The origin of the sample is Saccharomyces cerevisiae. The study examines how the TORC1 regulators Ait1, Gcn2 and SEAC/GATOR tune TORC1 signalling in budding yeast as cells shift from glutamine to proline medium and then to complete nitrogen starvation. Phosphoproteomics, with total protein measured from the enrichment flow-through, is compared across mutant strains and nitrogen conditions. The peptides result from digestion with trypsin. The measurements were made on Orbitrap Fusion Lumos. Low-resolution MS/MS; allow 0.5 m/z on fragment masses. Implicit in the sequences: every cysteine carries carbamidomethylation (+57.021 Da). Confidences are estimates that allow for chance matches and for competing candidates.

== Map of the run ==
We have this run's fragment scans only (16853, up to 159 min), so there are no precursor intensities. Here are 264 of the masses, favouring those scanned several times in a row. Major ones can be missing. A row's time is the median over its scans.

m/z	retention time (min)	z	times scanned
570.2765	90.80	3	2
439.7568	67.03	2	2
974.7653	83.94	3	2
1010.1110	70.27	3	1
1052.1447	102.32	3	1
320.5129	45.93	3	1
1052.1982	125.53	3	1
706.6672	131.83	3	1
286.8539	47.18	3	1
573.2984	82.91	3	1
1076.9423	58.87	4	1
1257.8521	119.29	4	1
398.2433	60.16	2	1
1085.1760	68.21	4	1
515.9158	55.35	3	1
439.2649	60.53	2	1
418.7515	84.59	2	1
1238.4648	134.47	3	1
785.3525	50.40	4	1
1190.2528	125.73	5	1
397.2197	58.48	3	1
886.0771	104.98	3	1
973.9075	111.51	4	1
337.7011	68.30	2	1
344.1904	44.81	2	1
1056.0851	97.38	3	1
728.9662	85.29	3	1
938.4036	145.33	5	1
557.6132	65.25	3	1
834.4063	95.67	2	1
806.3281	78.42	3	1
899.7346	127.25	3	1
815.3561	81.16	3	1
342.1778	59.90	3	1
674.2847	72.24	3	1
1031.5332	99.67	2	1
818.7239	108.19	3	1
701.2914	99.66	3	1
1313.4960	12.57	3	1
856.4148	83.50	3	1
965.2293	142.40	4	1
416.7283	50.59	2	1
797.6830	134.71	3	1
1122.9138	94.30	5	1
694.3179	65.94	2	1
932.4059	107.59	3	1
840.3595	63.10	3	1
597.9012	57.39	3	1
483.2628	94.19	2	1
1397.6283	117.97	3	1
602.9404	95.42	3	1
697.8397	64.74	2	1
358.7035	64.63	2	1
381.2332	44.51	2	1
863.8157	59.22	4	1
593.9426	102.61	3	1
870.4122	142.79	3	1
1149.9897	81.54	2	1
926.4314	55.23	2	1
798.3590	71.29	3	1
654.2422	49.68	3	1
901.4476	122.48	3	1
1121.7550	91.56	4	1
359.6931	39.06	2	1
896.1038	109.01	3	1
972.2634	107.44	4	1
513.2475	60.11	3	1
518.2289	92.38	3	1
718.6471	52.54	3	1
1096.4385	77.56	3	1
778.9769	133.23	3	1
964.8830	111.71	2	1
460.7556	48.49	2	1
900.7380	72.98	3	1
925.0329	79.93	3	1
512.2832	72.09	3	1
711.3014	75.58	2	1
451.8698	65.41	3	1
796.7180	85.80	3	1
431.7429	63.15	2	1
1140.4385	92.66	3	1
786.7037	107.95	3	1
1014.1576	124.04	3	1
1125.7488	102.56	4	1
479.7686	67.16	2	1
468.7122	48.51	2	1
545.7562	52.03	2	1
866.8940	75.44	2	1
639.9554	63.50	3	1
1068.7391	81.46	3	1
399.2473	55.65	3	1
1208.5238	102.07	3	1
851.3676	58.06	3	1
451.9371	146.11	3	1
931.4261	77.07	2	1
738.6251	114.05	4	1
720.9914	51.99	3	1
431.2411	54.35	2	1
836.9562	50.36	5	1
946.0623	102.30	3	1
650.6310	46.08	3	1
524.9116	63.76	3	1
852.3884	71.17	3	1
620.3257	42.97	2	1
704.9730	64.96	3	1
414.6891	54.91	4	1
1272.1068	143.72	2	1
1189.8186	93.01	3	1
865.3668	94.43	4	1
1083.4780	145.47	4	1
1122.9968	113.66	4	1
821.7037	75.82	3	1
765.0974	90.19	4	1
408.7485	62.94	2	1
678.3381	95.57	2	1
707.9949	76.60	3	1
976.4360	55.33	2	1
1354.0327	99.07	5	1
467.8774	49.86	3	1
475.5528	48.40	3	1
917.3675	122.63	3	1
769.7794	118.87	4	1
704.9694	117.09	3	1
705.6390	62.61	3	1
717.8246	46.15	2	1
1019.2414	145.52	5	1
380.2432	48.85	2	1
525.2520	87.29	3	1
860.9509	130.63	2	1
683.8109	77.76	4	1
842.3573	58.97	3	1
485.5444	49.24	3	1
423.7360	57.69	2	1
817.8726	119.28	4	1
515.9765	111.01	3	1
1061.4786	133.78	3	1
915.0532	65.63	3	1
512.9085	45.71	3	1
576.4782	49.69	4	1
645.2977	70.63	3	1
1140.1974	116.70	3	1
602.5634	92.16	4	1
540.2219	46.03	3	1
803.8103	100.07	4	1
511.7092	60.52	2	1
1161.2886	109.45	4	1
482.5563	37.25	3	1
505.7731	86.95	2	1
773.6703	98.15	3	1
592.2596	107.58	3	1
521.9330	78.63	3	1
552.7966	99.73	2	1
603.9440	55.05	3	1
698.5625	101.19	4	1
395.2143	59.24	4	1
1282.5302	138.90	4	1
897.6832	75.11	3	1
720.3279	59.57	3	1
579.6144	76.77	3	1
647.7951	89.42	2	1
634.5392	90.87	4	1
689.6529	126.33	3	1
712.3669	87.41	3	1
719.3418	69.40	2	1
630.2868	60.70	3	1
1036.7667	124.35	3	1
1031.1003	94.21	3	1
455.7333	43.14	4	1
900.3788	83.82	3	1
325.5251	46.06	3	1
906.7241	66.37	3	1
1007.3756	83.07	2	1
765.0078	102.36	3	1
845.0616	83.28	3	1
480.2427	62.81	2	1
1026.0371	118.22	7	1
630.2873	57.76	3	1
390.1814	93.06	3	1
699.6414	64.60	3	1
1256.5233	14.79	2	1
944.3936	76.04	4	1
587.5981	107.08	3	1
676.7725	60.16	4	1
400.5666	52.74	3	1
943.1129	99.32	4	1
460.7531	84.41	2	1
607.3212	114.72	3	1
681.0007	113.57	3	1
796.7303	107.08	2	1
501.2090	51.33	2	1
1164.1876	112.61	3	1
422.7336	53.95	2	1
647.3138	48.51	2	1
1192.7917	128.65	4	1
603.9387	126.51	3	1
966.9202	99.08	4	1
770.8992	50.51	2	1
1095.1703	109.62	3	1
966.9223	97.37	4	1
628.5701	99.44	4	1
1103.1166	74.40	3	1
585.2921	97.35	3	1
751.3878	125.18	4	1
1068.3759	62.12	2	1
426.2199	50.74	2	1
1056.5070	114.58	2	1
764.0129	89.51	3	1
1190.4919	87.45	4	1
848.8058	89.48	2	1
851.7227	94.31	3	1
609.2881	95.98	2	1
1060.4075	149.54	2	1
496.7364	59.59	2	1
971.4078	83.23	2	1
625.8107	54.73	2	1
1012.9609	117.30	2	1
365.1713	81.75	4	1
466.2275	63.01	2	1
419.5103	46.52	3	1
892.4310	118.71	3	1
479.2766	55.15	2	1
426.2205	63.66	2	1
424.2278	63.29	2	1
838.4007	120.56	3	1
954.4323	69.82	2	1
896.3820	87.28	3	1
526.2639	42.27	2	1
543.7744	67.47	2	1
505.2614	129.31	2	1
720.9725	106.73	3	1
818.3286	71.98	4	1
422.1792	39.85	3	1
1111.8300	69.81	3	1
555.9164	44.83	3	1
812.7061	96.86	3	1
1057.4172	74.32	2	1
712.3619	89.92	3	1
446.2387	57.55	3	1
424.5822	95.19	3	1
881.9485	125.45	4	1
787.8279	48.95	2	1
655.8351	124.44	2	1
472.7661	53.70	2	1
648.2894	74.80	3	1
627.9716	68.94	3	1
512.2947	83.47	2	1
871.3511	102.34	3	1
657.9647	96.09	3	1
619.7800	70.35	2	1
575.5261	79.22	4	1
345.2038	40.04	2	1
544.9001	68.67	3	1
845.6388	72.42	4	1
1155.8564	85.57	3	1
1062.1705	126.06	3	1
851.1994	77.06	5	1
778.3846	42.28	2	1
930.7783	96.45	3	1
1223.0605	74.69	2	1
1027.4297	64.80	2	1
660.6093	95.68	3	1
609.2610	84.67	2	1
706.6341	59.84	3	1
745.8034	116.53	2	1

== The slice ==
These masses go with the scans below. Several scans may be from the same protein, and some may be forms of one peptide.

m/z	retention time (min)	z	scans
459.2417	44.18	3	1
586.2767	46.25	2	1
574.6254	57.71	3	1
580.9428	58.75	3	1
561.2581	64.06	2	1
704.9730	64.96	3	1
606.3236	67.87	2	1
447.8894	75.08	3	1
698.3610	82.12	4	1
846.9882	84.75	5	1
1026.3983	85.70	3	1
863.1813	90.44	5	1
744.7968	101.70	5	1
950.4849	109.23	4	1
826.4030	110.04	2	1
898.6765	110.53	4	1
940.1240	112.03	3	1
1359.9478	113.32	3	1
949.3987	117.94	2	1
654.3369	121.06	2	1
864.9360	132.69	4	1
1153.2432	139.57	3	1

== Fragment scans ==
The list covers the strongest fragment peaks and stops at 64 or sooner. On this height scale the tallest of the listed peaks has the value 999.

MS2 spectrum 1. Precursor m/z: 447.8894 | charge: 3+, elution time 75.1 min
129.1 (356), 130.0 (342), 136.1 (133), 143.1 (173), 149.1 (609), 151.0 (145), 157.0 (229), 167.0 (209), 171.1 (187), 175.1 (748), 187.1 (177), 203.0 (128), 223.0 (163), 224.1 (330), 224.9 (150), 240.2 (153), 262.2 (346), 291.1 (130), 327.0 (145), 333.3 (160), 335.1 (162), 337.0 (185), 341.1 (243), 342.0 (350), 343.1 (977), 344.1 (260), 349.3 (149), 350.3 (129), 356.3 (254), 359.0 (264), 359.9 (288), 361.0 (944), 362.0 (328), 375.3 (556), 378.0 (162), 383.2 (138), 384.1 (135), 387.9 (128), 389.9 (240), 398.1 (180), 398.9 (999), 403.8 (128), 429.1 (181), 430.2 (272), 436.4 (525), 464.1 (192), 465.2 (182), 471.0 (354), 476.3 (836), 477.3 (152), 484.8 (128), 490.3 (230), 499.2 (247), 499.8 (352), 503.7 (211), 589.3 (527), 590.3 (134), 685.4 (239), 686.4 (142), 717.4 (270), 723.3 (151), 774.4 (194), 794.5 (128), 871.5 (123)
Likeliest peptide: DSTS[Phospho]PGKLTLSR - outside chance; DS[Phospho]TSPGKLTLSR - outside chance; DST[Phospho]SPGKLTLSR - outside chance
Same sequence; the site is what is uncertain.
Source protein: Origin recognition complex subunit 2 (ORC2, P32833)
Peak labels, assuming the first:
476.3  y4
175.1  y1
375.3  y3
589.3  y5
436.4  y8++
471.0  b4
262.2  y2
717.4  y6
157.0  y1-H2O
774.4  y7
477.3  y4 iso1
590.3  y5 iso1
203.0  b2
387.9  y7++
871.5  y8

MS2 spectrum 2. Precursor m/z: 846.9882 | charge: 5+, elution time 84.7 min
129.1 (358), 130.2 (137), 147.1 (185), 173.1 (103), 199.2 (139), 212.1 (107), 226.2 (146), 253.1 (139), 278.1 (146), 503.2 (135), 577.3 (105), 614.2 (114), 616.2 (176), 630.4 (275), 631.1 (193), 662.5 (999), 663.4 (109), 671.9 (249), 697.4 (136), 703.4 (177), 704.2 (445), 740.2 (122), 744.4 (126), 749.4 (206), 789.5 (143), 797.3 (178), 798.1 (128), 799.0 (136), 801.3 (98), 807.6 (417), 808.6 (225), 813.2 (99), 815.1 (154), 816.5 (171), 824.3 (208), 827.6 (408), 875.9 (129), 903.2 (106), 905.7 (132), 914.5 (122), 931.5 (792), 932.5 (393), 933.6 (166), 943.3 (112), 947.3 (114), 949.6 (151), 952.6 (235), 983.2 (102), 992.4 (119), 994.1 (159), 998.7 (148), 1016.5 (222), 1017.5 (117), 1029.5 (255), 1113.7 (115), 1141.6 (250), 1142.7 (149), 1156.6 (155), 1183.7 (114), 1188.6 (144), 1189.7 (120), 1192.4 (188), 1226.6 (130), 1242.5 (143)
Likeliest peptide: RNYS[Phospho]ISIDPLHDNSNNNTDDDHPNTITSPRPNSTSNK - probable; RNYSIS[Phospho]IDPLHDNSNNNTDDDHPNTITSPRPNSTSNK - outside chance
Same sequence; the site is what is uncertain.
Source protein: Phosphatidylinositol 4-phosphate 5-kinase MSS4 (MSS4, P38994)
Peak labels, assuming the first:
931.5  b8-H3PO4
807.6  y15++
827.6  precursor-H3PO4^5
932.5  b8-H3PO4 iso1
129.1  a1 or y1-H2O
1029.5  b8
1141.6  b10-H3PO4
147.1  y1
703.4  b6-H3PO4
616.2  b5-H3PO4
816.5  b7-H3PO4
1142.7  b10-H3PO4 iso1
1188.6  y11
789.5  b20+++
253.1  b2-H2O
503.2  b4-H3PO4
914.5  b7
1189.7  y11 iso1
1183.7  b20++
801.3  b6

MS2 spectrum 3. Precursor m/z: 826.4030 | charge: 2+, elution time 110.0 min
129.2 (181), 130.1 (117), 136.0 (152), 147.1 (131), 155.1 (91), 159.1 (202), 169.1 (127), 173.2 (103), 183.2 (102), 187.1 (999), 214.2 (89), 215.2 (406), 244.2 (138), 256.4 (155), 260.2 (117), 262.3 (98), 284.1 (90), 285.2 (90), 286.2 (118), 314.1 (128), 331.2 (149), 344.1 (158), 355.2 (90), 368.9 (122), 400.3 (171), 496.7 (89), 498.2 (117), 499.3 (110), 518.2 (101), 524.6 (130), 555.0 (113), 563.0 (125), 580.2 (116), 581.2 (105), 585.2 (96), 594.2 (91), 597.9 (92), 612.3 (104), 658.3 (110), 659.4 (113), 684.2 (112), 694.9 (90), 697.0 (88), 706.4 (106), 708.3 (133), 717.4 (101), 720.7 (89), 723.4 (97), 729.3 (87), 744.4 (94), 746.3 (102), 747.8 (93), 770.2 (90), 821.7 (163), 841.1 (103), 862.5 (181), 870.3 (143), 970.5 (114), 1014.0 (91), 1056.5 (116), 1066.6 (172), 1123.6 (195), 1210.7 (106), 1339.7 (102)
Likeliest peptide: TIESGPVEELVS[Phospho]PSK - secure
Source protein: Uncharacterized protein IRC8 (IRC8, P47046)
Peak labels:
187.1  a2
215.2  b2
1123.6  y11-H3PO4
129.2  y1-H2O
1066.6  y10-H3PO4
400.3  y4-H3PO4
344.1  b3
331.2  y3
147.1  y1
314.1  y3-NH3
498.2  y4
580.2  y5-NH3
684.2  b7
1210.7  y12-H3PO4
612.3  y6-H3PO4
1339.7  y13-H3PO4
585.2  b6

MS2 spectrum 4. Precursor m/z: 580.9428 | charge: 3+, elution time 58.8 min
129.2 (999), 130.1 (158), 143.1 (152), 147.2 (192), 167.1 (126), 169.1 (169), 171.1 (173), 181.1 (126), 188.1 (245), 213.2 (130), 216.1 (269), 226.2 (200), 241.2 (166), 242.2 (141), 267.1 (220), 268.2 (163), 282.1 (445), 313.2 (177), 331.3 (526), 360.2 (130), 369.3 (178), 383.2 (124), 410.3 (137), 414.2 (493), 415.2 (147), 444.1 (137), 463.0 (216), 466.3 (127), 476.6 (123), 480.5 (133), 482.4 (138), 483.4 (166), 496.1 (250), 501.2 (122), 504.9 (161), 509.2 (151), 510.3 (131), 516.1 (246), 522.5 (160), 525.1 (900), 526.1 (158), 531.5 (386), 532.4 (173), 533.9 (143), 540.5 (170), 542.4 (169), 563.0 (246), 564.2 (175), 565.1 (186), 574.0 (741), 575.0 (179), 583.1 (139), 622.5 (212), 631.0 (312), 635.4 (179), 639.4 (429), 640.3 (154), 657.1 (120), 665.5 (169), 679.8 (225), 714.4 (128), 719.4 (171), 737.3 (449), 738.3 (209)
Likeliest peptide: NTS[Phospho]PDPALKPKT[Phospho]PSK - probable; NT[Phospho]SPDPALKPKT[Phospho]PSK - outside chance
Same sequence; the site is what is uncertain.
Source protein: Origin recognition complex subunit 2 (ORC2, P32833)
Peak labels, assuming the first:
129.2  y1-H2O
525.1  y10-H3PO4++ or y9++
574.0  y10++
331.3  y3
414.2  y4-H3PO4
737.3  y6
639.4  y6-H3PO4
631.0  y12-H3PO4++ or y11++
216.1  b2
188.1  a2
679.8  y12++
738.3  y6 iso1
147.2  y1
542.4  y5-H3PO4 or b10-H2O++
415.2  y4-H3PO4 iso1
383.2  b3
657.1  b12-H3PO4++

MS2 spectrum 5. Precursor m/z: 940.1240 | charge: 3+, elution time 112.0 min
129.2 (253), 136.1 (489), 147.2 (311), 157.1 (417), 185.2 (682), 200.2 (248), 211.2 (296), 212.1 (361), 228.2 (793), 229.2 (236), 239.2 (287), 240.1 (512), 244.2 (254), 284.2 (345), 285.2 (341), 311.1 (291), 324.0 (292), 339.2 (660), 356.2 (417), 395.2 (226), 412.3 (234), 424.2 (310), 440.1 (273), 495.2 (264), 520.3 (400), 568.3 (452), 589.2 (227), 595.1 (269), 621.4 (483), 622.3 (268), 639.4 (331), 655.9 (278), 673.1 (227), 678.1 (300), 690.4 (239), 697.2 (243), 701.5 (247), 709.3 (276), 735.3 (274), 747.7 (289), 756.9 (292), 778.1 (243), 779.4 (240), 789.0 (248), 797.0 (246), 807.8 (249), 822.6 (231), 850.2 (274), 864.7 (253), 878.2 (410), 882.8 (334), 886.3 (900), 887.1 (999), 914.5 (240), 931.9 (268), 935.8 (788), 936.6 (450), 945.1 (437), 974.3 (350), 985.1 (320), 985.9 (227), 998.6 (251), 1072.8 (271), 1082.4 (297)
Likeliest peptide: no peptide assigned

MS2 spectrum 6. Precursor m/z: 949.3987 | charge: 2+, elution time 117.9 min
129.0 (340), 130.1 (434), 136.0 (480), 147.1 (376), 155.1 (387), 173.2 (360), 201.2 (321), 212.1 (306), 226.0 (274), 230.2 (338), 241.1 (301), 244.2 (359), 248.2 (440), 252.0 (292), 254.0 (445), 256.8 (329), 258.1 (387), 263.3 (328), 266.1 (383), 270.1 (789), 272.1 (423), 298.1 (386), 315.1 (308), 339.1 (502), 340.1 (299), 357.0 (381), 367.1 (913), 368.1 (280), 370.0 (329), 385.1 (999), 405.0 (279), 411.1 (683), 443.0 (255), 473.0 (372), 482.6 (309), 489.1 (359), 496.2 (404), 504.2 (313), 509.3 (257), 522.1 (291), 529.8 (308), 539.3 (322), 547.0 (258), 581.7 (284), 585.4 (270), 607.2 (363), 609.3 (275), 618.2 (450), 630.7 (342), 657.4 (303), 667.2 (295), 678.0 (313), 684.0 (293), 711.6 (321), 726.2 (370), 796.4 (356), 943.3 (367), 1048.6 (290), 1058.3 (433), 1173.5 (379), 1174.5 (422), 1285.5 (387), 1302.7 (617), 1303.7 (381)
Likeliest peptide: ISS[Phospho]DIEDDFEQQYTK - probable; IS[Phospho]SDIEDDFEQQYTK - outside chance
Same sequence; the site is what is uncertain.
Source protein: Uncharacterized protein IRC8 (IRC8, P47046)
Peak labels, assuming the first:
385.1  b4-H3PO4
270.1  b3-H3PO4
411.1  y3
1302.7  y10
136.0  imm(Y)
248.2  y2
1303.7  y10 iso1
1173.5  y9
147.1  y1
943.3  y7
173.2  a2
796.4  y6
539.3  y4
201.2  b2
529.8  y8++
667.2  y5
368.1  b3

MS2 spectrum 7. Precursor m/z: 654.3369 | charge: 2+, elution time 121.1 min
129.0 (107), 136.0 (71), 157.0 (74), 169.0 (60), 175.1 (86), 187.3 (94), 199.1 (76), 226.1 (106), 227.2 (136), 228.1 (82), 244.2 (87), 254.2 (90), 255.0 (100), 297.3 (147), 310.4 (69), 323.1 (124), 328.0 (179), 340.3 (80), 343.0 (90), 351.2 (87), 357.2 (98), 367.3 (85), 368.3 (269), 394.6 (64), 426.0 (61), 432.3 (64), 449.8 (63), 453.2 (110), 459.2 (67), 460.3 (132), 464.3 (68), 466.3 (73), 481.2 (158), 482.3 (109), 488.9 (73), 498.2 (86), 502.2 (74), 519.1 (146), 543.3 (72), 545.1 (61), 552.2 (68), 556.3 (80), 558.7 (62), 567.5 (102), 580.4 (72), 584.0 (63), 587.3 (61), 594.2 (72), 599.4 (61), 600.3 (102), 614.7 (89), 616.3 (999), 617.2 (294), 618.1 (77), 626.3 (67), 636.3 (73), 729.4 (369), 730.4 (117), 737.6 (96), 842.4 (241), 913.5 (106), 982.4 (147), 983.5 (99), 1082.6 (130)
Likeliest peptide: INS[Phospho]ALLPACLR - secure
Source protein: Uncharacterized protein IRC8 (IRC8, P47046)
Peak labels:
616.3  y5
729.4  y6
617.2  y5 iso1
368.3  b4-H3PO4
842.4  y7
481.2  b5-H3PO4
297.3  b3-H3PO4
982.4  y9-H3PO4
519.1  y4
730.4  y6 iso1
913.5  y8
983.5  y9-H3PO4 iso1
175.1  y1
367.3  a3
502.2  y4-NH3
157.0  y1-H2O
466.3  b4
594.2  b6-H3PO4

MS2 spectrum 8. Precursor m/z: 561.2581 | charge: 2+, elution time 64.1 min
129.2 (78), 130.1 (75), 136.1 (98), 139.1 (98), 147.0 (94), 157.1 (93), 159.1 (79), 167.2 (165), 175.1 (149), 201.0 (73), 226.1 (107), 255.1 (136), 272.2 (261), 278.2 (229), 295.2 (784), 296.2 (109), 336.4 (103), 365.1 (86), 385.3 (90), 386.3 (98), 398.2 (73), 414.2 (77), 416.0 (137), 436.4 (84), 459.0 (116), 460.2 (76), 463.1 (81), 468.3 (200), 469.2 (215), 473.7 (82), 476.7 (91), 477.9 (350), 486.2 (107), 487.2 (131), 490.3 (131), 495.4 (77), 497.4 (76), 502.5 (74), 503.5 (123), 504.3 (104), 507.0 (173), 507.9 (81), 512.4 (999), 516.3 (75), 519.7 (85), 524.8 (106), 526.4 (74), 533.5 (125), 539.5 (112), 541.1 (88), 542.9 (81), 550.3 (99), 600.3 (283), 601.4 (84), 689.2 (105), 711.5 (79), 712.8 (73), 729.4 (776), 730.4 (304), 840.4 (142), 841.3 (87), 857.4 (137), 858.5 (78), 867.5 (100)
Likeliest peptide: S[Phospho]PQENTLPR - secure
Source protein: General transcriptional corepressor CYC8 (CYC8, P14922)
Peak labels:
512.4  precursor-H3PO4++
295.2  b3-H3PO4
729.4  y6
477.9  y8++
730.4  y6 iso1
600.3  y5
272.2  y2
468.3  y4-H2O
167.2  b2-H3PO4
175.1  y1
840.4  y7-NH3
857.4  y7
255.1  y2-NH3
486.2  y4
157.1  y1-H2O
385.3  y3
841.3  y7-NH3 iso1
365.1  a3
601.4  y5 iso1
711.5  y6-H2O
858.5  y7 iso1

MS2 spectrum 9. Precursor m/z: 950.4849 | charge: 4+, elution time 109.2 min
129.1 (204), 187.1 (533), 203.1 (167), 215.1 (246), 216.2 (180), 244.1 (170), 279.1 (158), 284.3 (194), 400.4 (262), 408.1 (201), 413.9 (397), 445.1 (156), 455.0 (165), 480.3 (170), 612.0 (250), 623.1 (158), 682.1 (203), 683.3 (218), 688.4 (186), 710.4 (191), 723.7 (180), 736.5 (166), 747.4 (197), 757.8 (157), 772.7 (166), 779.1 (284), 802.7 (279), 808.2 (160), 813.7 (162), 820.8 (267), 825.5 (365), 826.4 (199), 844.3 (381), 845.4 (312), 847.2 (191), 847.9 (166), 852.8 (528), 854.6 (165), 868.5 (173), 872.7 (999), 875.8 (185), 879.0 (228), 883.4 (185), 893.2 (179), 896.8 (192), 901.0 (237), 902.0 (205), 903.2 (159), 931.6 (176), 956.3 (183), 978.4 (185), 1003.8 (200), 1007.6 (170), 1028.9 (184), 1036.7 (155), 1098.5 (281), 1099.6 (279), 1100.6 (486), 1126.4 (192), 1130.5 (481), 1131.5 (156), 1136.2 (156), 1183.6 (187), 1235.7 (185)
Likeliest peptide: SQPPS[Phospho]VVPLHLTTSTSRKT[Phospho]EQEPSLLHSAIIER - outside chance; SQPPS[Phospho]VVPLHLTTS[Phospho]TSRKTEQEPSLLHSAIIER - outside chance; SQPPS[Phospho]VVPLHLTTSTS[Phospho]RKTEQEPSLLHSAIIER - outside chance; S[Phospho]QPPS[Phospho]VVPLHLTTSTSRKTEQEPSLLHSAIIER - outside chance
Same sequence; the site is what is uncertain.
Source protein: Phosphatidylinositol 4-phosphate 5-kinase MSS4 (MSS4, P38994), if the peptide is right
Peak labels, assuming the first:
852.8  y15-H3PO4++
1130.5  y29+++ or y30-H3PO4+++
825.5  y7
826.4  y7 iso1
688.4  y6
1235.7  y11 or b11
813.7  b15++
808.2  b16-H3PO4++

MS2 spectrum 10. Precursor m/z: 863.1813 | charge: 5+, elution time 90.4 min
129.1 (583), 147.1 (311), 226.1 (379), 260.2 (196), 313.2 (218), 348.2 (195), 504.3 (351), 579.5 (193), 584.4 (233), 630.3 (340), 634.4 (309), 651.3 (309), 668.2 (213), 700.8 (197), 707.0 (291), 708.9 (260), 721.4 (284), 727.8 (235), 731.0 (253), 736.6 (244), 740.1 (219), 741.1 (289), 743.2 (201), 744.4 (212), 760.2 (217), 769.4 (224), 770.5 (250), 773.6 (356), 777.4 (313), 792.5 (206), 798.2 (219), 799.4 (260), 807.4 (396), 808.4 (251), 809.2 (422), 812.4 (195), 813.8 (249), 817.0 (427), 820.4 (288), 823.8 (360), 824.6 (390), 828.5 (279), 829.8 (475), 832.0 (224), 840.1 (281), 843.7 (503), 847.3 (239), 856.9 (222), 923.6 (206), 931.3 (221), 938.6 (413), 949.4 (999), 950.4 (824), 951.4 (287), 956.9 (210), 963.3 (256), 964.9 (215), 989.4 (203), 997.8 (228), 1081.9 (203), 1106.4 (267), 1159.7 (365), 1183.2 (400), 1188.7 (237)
Likeliest peptide: RNYSISIDPLHDNS[Phospho]NNNT[Phospho]DDDHPNTITSPRPNSTSNK picked at isotope +1 - outside chance; RNYSISIDPLHDNS[Phospho]NNNTDDDHPNTITSPRPNS[Phospho]TSNK picked at isotope +1 - outside chance; RNYSISIDPLHDNS[Phospho]NNNTDDDHPNT[Phospho]ITSPRPNSTSNK picked at isotope +1 - outside chance; RNYSISIDPLHDNS[Phospho]NNNTDDDHPNTITSPRPNST[Phospho]SNK picked at isotope +1 - outside chance
Same sequence; the site is what is uncertain.
Source protein: Phosphatidylinositol 4-phosphate 5-kinase MSS4 (MSS4, P38994), if the peptide is right
Peak labels, assuming the first:
949.4  b8
129.1  a1 or y1-H2O
843.7  precursor-H3PO4^5
807.4  y15++
1159.7  b10
147.1  y1
634.4  b5
651.3  y12++
721.4  b6
1188.7  y11
348.2  y3

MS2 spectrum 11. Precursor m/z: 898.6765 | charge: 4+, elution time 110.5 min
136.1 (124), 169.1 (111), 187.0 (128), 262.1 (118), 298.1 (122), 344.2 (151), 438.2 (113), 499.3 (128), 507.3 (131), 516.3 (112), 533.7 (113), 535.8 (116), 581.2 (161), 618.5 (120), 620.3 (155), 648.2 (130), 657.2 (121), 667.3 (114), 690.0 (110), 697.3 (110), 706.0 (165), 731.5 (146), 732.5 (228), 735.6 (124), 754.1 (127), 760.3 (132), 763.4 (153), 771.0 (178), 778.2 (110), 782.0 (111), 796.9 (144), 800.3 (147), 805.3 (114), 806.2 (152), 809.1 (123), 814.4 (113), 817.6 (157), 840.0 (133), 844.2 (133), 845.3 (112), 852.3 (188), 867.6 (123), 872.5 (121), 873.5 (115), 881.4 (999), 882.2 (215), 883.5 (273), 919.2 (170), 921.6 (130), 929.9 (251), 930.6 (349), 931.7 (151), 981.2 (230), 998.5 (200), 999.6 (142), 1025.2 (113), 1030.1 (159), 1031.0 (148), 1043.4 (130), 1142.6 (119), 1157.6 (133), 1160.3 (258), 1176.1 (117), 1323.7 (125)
Likeliest peptide: ANDQSTAETIELSTATVPAEAS[Phospho]PVEDEVRQHSK picked at isotope +1 - probable
Source protein: General transcriptional corepressor CYC8 (CYC8, P14922)
Peak labels:
881.4  y15++ or y16-H3PO4++
883.5  y7
929.9  y16++
981.2  y18-H3PO4++
998.5  y8
1030.1  y18++
817.6  b16++
800.3  b8-NH3
999.6  y8 iso1
499.3  y4
1323.7  y11
516.3  b5
169.1  b2-NH3

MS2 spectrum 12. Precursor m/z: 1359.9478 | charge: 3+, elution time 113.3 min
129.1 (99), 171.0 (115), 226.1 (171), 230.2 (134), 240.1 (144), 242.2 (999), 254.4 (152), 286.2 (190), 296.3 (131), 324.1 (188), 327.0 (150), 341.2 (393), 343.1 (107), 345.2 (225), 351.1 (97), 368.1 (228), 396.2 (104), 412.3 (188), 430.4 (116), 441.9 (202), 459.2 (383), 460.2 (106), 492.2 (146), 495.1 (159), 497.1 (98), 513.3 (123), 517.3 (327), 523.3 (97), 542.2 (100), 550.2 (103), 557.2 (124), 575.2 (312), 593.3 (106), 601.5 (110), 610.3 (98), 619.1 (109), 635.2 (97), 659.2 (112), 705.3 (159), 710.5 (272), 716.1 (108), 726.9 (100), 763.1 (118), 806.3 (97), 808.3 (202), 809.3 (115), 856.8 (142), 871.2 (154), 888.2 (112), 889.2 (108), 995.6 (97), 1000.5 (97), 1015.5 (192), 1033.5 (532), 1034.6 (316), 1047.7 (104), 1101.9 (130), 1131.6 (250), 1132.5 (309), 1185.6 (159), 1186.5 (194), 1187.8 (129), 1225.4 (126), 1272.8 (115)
Likeliest peptide: IQVATTTYEDNVTPQTDDNFVSNS[Phospho]PEPPEPAT[Phospho]PSKK - outside chance; IQVATTTYEDNVT[Phospho]PQTDDNFVSNSPEPPEPAT[Phospho]PSKK - outside chance; IQVATTTYEDNVTPQTDDNFVS[Phospho]NSPEPPEPAT[Phospho]PSKK - outside chance; IQVATTT[Phospho]YEDNVTPQTDDNFVSNSPEPPEPAT[Phospho]PSKK - outside chance
Same sequence; the site is what is uncertain.
Source protein: Origin recognition complex subunit 2 (ORC2, P32833), if the peptide is right
Peak labels, assuming the first:
242.2  b2
1033.5  y10-H3PO4
341.2  b3
459.2  y4
517.3  y10-H3PO4++
1034.6  y9
1131.6  y10
345.2  y3-NH3
808.3  y7
412.3  b4
230.2  y4++
513.3  b5
809.3  y7 iso1
460.2  y4 iso1
129.1  y1-H2O

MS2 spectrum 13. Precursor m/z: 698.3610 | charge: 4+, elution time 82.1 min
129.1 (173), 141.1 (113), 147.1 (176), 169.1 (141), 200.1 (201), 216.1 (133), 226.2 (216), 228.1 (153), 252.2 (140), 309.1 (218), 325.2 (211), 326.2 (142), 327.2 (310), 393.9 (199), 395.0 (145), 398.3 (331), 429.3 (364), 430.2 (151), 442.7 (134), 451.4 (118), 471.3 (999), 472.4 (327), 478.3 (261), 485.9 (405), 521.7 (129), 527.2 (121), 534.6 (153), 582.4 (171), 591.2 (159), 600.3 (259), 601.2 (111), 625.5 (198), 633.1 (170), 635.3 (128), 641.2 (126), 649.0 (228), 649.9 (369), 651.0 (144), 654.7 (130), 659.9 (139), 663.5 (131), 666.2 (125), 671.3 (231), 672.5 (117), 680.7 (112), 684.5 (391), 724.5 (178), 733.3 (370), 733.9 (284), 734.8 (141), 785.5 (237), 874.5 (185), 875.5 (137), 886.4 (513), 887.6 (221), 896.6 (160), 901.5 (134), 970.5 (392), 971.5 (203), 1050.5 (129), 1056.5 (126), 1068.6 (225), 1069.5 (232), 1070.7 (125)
Likeliest peptide: S[Phospho]PRQPTHAIPTQAPATGITNAEPQVK - probable
Source protein: General transcriptional corepressor CYC8 (CYC8, P14922)
Peak labels:
471.3  y4
886.4  y8
485.9  b9-H3PO4++
970.5  b9-H3PO4
684.5  b13-H3PO4++
733.3  b13++ or b14-H3PO4++
429.3  b8-H3PO4++
472.4  y4 iso1
478.3  b8++
600.3  y5
785.5  y7
671.3  y6
649.0  b12-H3PO4++
1068.6  b9
887.6  y8 iso1
226.2  b4-H3PO4++
325.2  b6-H3PO4++
971.5  b9-H3PO4 iso1
393.9  b7-H3PO4++
724.5  b13-H2O++
147.1  y1
129.1  y1-H2O
582.4  y5-H2O
896.6  b17++
442.7  b7++
663.5  y13++
1050.5  b9-H2O
1056.5  y10
672.5  y6 iso1
601.2  y5 iso1

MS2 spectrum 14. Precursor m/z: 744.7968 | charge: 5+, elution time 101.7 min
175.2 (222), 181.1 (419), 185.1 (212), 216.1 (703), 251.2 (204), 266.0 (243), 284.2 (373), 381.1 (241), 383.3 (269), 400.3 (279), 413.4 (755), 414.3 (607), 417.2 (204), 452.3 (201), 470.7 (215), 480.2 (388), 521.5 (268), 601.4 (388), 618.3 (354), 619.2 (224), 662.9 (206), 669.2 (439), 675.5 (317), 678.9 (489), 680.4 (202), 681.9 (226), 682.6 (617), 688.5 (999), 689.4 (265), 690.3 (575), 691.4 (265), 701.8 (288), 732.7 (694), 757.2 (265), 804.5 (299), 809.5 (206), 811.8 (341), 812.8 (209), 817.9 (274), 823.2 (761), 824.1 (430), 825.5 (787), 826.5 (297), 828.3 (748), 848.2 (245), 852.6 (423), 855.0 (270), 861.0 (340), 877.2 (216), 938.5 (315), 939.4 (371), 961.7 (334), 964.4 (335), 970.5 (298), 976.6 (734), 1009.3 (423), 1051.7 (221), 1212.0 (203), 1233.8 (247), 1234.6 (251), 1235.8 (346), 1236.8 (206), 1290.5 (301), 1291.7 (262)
Likeliest peptide: SQPPS[Phospho]VVPLHLTTSTSRKTEQEPSLLHSAIIER picked at isotope +1 - outside chance; SQPPSVVPLHLTTSTSRKT[Phospho]EQEPSLLHSAIIER picked at isotope +1 - outside chance; SQPPSVVPLHLTTS[Phospho]TSRKTEQEPSLLHSAIIER picked at isotope +1 - outside chance; SQPPSVVPLHLTTSTS[Phospho]RKTEQEPSLLHSAIIER picked at isotope +1 - outside chance
Same sequence; the site is what is uncertain.
Source protein: Phosphatidylinositol 4-phosphate 5-kinase MSS4 (MSS4, P38994), if the peptide is right
Peak labels, assuming the first:
688.5  y6
825.5  y7
413.4  y7++
216.1  b2
732.7  y19+++
601.4  y5
1235.8  y11
938.5  y8
826.5  y7 iso1
400.3  y3-NH3
689.4  y6 iso1
1233.8  b22-H2O++ or y22-H2O++
266.0  y4++
175.2  y1
1051.7  y9
1236.8  y11 iso1
417.2  y3

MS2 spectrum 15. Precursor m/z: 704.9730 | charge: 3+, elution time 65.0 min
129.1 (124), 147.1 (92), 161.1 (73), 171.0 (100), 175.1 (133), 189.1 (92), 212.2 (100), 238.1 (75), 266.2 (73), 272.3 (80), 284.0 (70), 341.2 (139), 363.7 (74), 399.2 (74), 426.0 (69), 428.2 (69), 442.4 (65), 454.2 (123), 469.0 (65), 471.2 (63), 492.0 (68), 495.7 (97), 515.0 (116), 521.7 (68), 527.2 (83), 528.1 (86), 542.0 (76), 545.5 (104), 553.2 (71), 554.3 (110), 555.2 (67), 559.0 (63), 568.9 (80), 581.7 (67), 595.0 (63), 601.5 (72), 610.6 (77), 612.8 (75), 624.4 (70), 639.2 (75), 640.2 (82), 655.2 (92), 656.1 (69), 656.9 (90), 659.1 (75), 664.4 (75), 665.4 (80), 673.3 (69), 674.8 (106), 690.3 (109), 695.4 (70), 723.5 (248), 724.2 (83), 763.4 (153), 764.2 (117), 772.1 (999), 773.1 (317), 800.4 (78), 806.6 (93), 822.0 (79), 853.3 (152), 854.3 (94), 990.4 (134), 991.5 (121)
Likeliest peptide: STTS[Phospho]LPPENDHYYQHSR picked at isotope +1 - outside chance; STT[Phospho]SLPPENDHYYQHSR picked at isotope +1 - outside chance; S[Phospho]TTSLPPENDHYYQHSR picked at isotope +1 - outside chance; ST[Phospho]TSLPPENDHYYQHSR picked at isotope +1 - outside chance
Same sequence; the site is what is uncertain.
Source protein: Phosphatidylinositol 4-phosphate 5-kinase MSS4 (MSS4, P38994)
Peak labels, assuming the first:
772.1  y12++
723.5  y11++
853.3  y6
990.4  y7
175.1  y1
515.0  y12+++
690.3  y5
674.8  y10++
171.0  b2-H2O
854.3  y6 iso1
189.1  b2
527.2  y4
639.2  a6
399.2  y3
161.1  a2
673.3  y5-NH3
581.7  b11-H3PO4++

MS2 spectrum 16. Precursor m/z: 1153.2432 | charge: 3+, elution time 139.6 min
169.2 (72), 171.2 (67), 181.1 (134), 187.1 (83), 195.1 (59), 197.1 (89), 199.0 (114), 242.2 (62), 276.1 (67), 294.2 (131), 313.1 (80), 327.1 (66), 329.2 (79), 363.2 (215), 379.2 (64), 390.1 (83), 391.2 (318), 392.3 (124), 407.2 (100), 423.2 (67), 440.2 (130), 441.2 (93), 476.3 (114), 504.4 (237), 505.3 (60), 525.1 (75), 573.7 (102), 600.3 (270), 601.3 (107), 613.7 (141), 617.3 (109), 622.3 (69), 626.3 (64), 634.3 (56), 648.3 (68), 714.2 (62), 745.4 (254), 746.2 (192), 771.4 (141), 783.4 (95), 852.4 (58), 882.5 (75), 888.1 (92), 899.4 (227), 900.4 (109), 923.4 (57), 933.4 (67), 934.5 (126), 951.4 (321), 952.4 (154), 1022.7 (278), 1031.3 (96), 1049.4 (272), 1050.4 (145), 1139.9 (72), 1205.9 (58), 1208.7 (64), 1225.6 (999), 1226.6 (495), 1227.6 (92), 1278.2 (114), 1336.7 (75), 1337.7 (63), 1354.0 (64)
Likeliest peptide: S[Phospho]N[Deamidated]GAPTNASPAPPPVILQPTLQPNDQGNPLNTR - probable
Source protein: General transcriptional corepressor CYC8 (CYC8, P14922)
Peak labels:
1225.6  y11
1226.6  y11 iso1
951.4  b11-H3PO4
1049.4  b11
600.3  y5
899.4  y8
952.4  b11-H3PO4 iso1
1050.4  b11 iso1
771.4  y7
900.4  y8 iso1
601.3  y5 iso1
573.7  b12++ or b13-H3PO4++
1031.3  b11-H2O
783.4  b9-H3PO4
390.1  y3
313.1  b4-H3PO4
882.5  y8-NH3
276.1  y2
242.2  b3-H3PO4
714.2  y6

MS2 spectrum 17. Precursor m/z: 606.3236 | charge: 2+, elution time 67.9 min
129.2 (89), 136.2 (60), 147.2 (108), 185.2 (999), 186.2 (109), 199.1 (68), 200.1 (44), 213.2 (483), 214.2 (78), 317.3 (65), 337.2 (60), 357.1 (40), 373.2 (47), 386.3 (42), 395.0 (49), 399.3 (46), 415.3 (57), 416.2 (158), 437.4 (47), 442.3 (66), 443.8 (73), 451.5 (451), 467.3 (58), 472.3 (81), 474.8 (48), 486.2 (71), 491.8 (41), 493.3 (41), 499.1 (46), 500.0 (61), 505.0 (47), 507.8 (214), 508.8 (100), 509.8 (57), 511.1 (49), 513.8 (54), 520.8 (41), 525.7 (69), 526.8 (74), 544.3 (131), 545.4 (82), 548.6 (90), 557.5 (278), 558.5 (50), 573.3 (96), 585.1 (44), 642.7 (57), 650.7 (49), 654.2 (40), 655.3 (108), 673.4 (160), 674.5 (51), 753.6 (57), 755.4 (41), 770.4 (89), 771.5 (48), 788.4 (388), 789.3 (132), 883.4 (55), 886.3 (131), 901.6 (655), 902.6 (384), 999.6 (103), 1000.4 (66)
Likeliest peptide: VIIDEKVST[Phospho]K - probable; VIIDEKVS[Phospho]TK - outside chance
Same sequence; the site is what is uncertain.
Source protein: Oligopeptide transporter 2 (OPT2, Q06593)
Peak labels, assuming the first:
185.2  a2
901.6  y8-H3PO4
213.2  b2
451.5  y8-H3PO4++
788.4  y7-H3PO4
902.6  y8-H3PO4 iso1
557.5  precursor-H3PO4++
507.8  y9-H3PO4++
673.4  y6-H3PO4
416.2  y4-H3PO4
789.3  y7-H3PO4 iso1
544.3  y5-H3PO4
886.3  y7
147.2  y1
999.6  y8
129.2  y1-H2O
443.8  y7++
1000.4  y8 iso1
317.3  y3-H3PO4
415.3  y3
674.5  y6-H3PO4 iso1
386.3  y6++

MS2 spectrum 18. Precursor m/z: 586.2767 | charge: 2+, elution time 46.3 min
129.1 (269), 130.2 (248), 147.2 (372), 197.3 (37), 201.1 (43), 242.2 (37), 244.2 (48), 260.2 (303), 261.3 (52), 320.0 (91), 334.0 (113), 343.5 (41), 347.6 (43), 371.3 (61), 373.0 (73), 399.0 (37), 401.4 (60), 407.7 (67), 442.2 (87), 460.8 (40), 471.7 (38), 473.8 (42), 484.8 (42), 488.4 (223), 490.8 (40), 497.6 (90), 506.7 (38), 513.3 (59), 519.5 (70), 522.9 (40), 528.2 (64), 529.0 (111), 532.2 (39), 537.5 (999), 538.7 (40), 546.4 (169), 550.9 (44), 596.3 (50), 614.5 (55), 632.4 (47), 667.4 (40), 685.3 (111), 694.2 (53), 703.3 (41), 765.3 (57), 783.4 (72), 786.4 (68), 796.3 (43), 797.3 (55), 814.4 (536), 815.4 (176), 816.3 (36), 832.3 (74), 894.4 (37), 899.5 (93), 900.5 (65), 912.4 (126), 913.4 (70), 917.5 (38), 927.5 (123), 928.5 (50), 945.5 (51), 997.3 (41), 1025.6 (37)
Likeliest peptide: RSES[Phospho]ATAEIK - secure
Source protein: Phosphatidylinositol 4-phosphate 5-kinase MSS4 (MSS4, P38994)
Peak labels:
537.5  precursor-H3PO4++
814.4  b8-H3PO4
147.2  y1
260.2  y2
129.1  a1 or y1-H2O
815.4  b8-H3PO4 iso1
912.4  b8
927.5  b9-H3PO4
685.3  b7-H3PO4
442.2  b4-H3PO4
783.4  b7
913.4  b8 iso1
407.7  b8-H3PO4++
371.3  y3-H2O
513.3  b5-H3PO4
765.3  b7-H2O
694.2  b6-H2O
244.2  b2
632.4  y6
917.5  y9-H3PO4
894.4  b8-H2O
1025.6  b9
242.2  y2-H2O

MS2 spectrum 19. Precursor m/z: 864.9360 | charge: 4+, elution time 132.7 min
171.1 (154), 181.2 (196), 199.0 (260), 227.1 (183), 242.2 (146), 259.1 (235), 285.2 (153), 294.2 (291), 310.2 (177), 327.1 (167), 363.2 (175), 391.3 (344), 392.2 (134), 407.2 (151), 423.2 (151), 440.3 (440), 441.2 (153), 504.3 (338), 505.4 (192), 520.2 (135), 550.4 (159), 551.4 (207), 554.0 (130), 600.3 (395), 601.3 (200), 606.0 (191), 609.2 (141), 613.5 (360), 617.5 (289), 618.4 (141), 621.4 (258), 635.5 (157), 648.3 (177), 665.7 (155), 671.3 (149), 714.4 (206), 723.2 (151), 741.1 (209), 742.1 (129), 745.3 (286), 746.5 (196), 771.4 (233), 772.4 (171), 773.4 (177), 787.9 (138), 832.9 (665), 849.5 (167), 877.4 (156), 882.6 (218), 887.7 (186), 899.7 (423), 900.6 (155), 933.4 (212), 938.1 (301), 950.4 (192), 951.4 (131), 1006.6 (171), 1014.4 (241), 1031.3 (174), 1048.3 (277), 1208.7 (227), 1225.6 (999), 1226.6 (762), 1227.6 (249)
Relative to scan 16, this peptide measures about 0.99 Da lighter. Recurring here: that scan's y5, y6, y7 and y11.
Likeliest peptide: SNGAPTNAS[Phospho]PAPPPVILQPTLQPNDQGNPLNTR - favoured; SNGAPT[Phospho]NASPAPPPVILQPTLQPNDQGNPLNTR - outside chance; S[Phospho]NGAPTNASPAPPPVILQPTLQPNDQGNPLNTR - outside chance
Same sequence; the site is what is uncertain.
Source protein: General transcriptional corepressor CYC8 (CYC8, P14922)
Peak labels, assuming the first:
1225.6  y11
1226.6  y11 iso1
832.9  b17++
600.3  y5
613.5  y11++
1048.3  b11
1014.4  y9
259.1  b3
771.4  y7
714.4  y6
601.3  y5 iso1
950.4  b11-H3PO4
1031.3  b11-NH3
951.4  b11-H3PO4 iso1

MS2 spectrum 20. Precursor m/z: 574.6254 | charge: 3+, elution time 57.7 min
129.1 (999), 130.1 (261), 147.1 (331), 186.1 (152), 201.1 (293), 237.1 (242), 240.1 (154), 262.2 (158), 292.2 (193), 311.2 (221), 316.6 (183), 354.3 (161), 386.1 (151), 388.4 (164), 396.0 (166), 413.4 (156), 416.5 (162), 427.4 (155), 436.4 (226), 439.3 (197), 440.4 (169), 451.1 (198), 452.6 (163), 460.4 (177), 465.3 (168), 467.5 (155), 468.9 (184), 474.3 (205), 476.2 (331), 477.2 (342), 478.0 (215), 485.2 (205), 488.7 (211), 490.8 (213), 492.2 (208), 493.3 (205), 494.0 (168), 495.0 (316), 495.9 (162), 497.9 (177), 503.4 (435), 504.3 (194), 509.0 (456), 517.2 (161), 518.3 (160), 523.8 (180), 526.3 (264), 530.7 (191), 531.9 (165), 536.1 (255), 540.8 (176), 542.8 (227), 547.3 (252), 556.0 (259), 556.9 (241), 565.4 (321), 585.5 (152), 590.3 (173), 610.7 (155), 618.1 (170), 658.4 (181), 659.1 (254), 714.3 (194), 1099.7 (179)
Likeliest peptide: none found

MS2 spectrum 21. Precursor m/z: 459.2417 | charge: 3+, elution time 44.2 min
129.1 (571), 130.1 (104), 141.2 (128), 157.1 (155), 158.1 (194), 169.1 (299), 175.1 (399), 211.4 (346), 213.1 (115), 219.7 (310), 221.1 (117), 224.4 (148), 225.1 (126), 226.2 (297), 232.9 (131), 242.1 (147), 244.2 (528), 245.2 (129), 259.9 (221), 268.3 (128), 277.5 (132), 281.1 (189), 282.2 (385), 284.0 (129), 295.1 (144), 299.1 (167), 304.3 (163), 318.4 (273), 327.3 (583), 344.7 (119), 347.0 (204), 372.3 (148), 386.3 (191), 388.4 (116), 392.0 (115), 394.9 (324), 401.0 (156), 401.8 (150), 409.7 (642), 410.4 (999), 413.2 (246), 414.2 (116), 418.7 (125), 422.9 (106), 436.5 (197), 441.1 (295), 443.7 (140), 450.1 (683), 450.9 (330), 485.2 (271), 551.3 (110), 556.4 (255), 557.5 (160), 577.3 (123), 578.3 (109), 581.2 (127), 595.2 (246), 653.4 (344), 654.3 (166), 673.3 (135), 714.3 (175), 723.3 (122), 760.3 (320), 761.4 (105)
Likeliest peptide: KNTS[Phospho]PDPALKPK - favoured; KNT[Phospho]SPDPALKPK - outside chance
Same sequence; the site is what is uncertain.
Source protein: Origin recognition complex subunit 2 (ORC2, P32833)
Peak labels, assuming the first:
327.3  y6++
129.1  y1-H2O
244.2  y2
653.4  y6
485.2  y4
556.4  y5
413.2  b4-H3PO4
654.3  y6 iso1
372.3  y3
225.1  b2-H2O
723.3  b6

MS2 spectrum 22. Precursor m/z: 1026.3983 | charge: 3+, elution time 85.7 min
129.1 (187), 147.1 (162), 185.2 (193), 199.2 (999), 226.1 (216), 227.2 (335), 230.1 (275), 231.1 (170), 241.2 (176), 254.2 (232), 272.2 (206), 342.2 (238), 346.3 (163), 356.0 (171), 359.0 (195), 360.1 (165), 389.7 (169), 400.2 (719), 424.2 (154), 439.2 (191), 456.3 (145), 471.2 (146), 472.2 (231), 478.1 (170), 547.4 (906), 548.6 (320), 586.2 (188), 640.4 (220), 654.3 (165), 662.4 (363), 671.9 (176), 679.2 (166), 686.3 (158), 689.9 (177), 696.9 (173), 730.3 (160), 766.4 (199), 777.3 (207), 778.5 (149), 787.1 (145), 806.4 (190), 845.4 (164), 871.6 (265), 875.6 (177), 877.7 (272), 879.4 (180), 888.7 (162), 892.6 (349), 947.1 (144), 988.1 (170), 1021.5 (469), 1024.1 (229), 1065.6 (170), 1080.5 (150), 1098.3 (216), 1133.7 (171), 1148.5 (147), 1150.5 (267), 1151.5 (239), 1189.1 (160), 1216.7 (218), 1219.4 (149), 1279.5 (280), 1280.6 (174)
Likeliest peptide: IIDNEQS[Phospho]DAEEDDDEEEEDDDFPRK - secure
Source protein: Ribosomal RNA-processing protein 15 (RRP15, Q06511)
Peak labels:
199.2  a2
547.4  y4
400.2  y3
1021.5  y8
662.4  y5
892.6  y7
227.2  b2
548.6  y4 iso1
1279.5  y10
1150.5  y9
1151.5  y9 iso1
342.2  b3
640.4  y10++
777.3  y6
439.2  b4-NH3
129.1  y1-H2O
1280.6  y10 iso1
147.1  y1
456.3  b4

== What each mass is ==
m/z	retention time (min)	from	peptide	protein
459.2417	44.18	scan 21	KNTS[Phospho]PDPALKPK (site uncertain)	ORC2
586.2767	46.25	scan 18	RSES[Phospho]ATAEIK	MSS4
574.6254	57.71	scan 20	unlabelled	-
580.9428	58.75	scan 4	NTS[Phospho]PDPALKPKT[Phospho]PSK (site uncertain)	ORC2
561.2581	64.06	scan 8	S[Phospho]PQENTLPR	CYC8
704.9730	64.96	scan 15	STTS[Phospho]LPPENDHYYQHSR picked at isotope +1 (site uncertain)	MSS4
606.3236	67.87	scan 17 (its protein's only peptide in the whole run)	VIIDEKVST[Phospho]K (site uncertain)	OPT2 (rests on one peptide)
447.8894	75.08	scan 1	DSTS[Phospho]PGKLTLSR (site uncertain)	ORC2
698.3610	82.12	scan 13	S[Phospho]PRQPTHAIPTQAPATGITNAEPQVK	CYC8
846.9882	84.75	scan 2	RNYS[Phospho]ISIDPLHDNSNNNTDDDHPNTITSPRPNSTSNK (site uncertain)	MSS4
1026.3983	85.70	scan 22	IIDNEQS[Phospho]DAEEDDDEEEEDDDFPRK	RRP15
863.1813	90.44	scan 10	RNYSISIDPLHDNS[Phospho]NNNT[Phospho]DDDHPNTITSPRPNSTSNK picked at isotope +1 (only a guess)	MSS4, if the peptide is right
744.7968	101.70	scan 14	SQPPS[Phospho]VVPLHLTTSTSRKTEQEPSLLHSAIIER picked at isotope +1 (only a guess)	MSS4, if the peptide is right
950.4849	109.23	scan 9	SQPPS[Phospho]VVPLHLTTSTSRKT[Phospho]EQEPSLLHSAIIER (only a guess)	MSS4, if the peptide is right
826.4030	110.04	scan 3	TIESGPVEELVS[Phospho]PSK	IRC8
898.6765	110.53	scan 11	ANDQSTAETIELSTATVPAEAS[Phospho]PVEDEVRQHSK picked at isotope +1	CYC8
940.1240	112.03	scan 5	unlabelled	-
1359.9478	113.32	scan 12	IQVATTTYEDNVTPQTDDNFVSNS[Phospho]PEPPEPAT[Phospho]PSKK (only a guess)	ORC2, if the peptide is right
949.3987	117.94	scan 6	ISS[Phospho]DIEDDFEQQYTK (site uncertain)	IRC8
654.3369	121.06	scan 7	INS[Phospho]ALLPACLR	IRC8
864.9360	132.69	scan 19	SNGAPTNAS[Phospho]PAPPPVILQPTLQPNDQGNPLNTR (site uncertain)	CYC8
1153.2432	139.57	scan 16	S[Phospho]N[Deamidated]GAPTNASPAPPPVILQPTLQPNDQGNPLNTR	CYC8

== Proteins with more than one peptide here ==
- Scans 1, 4 and 21: 3 peptides of Origin recognition complex subunit 2 (ORC2, P32833). These scans cover residues 58-73 and 203-214 of its 620 residues. Scan 12 may belong here too.
- Scans 2, 15 and 18: 3 peptides of Phosphatidylinositol 4-phosphate 5-kinase MSS4 (MSS4, P38994). These scans cover residues 108-144, 294-310 and 338-347 of its 779 residues. Scans 9, 10 and 14 may belong here too.
- Scans 3, 6 and 7: 3 peptides of Uncharacterized protein IRC8 (IRC8, P47046). These scans cover residues 368-378, 431-445 and 808-822 of its 822 residues.
- Scans 8, 11, 13, 16 and 19: 4 peptides of General transcriptional corepressor CYC8 (CYC8, P14922). These scans cover residues 421-453, 710-735, 845-877 and 943-951 of its 966 residues.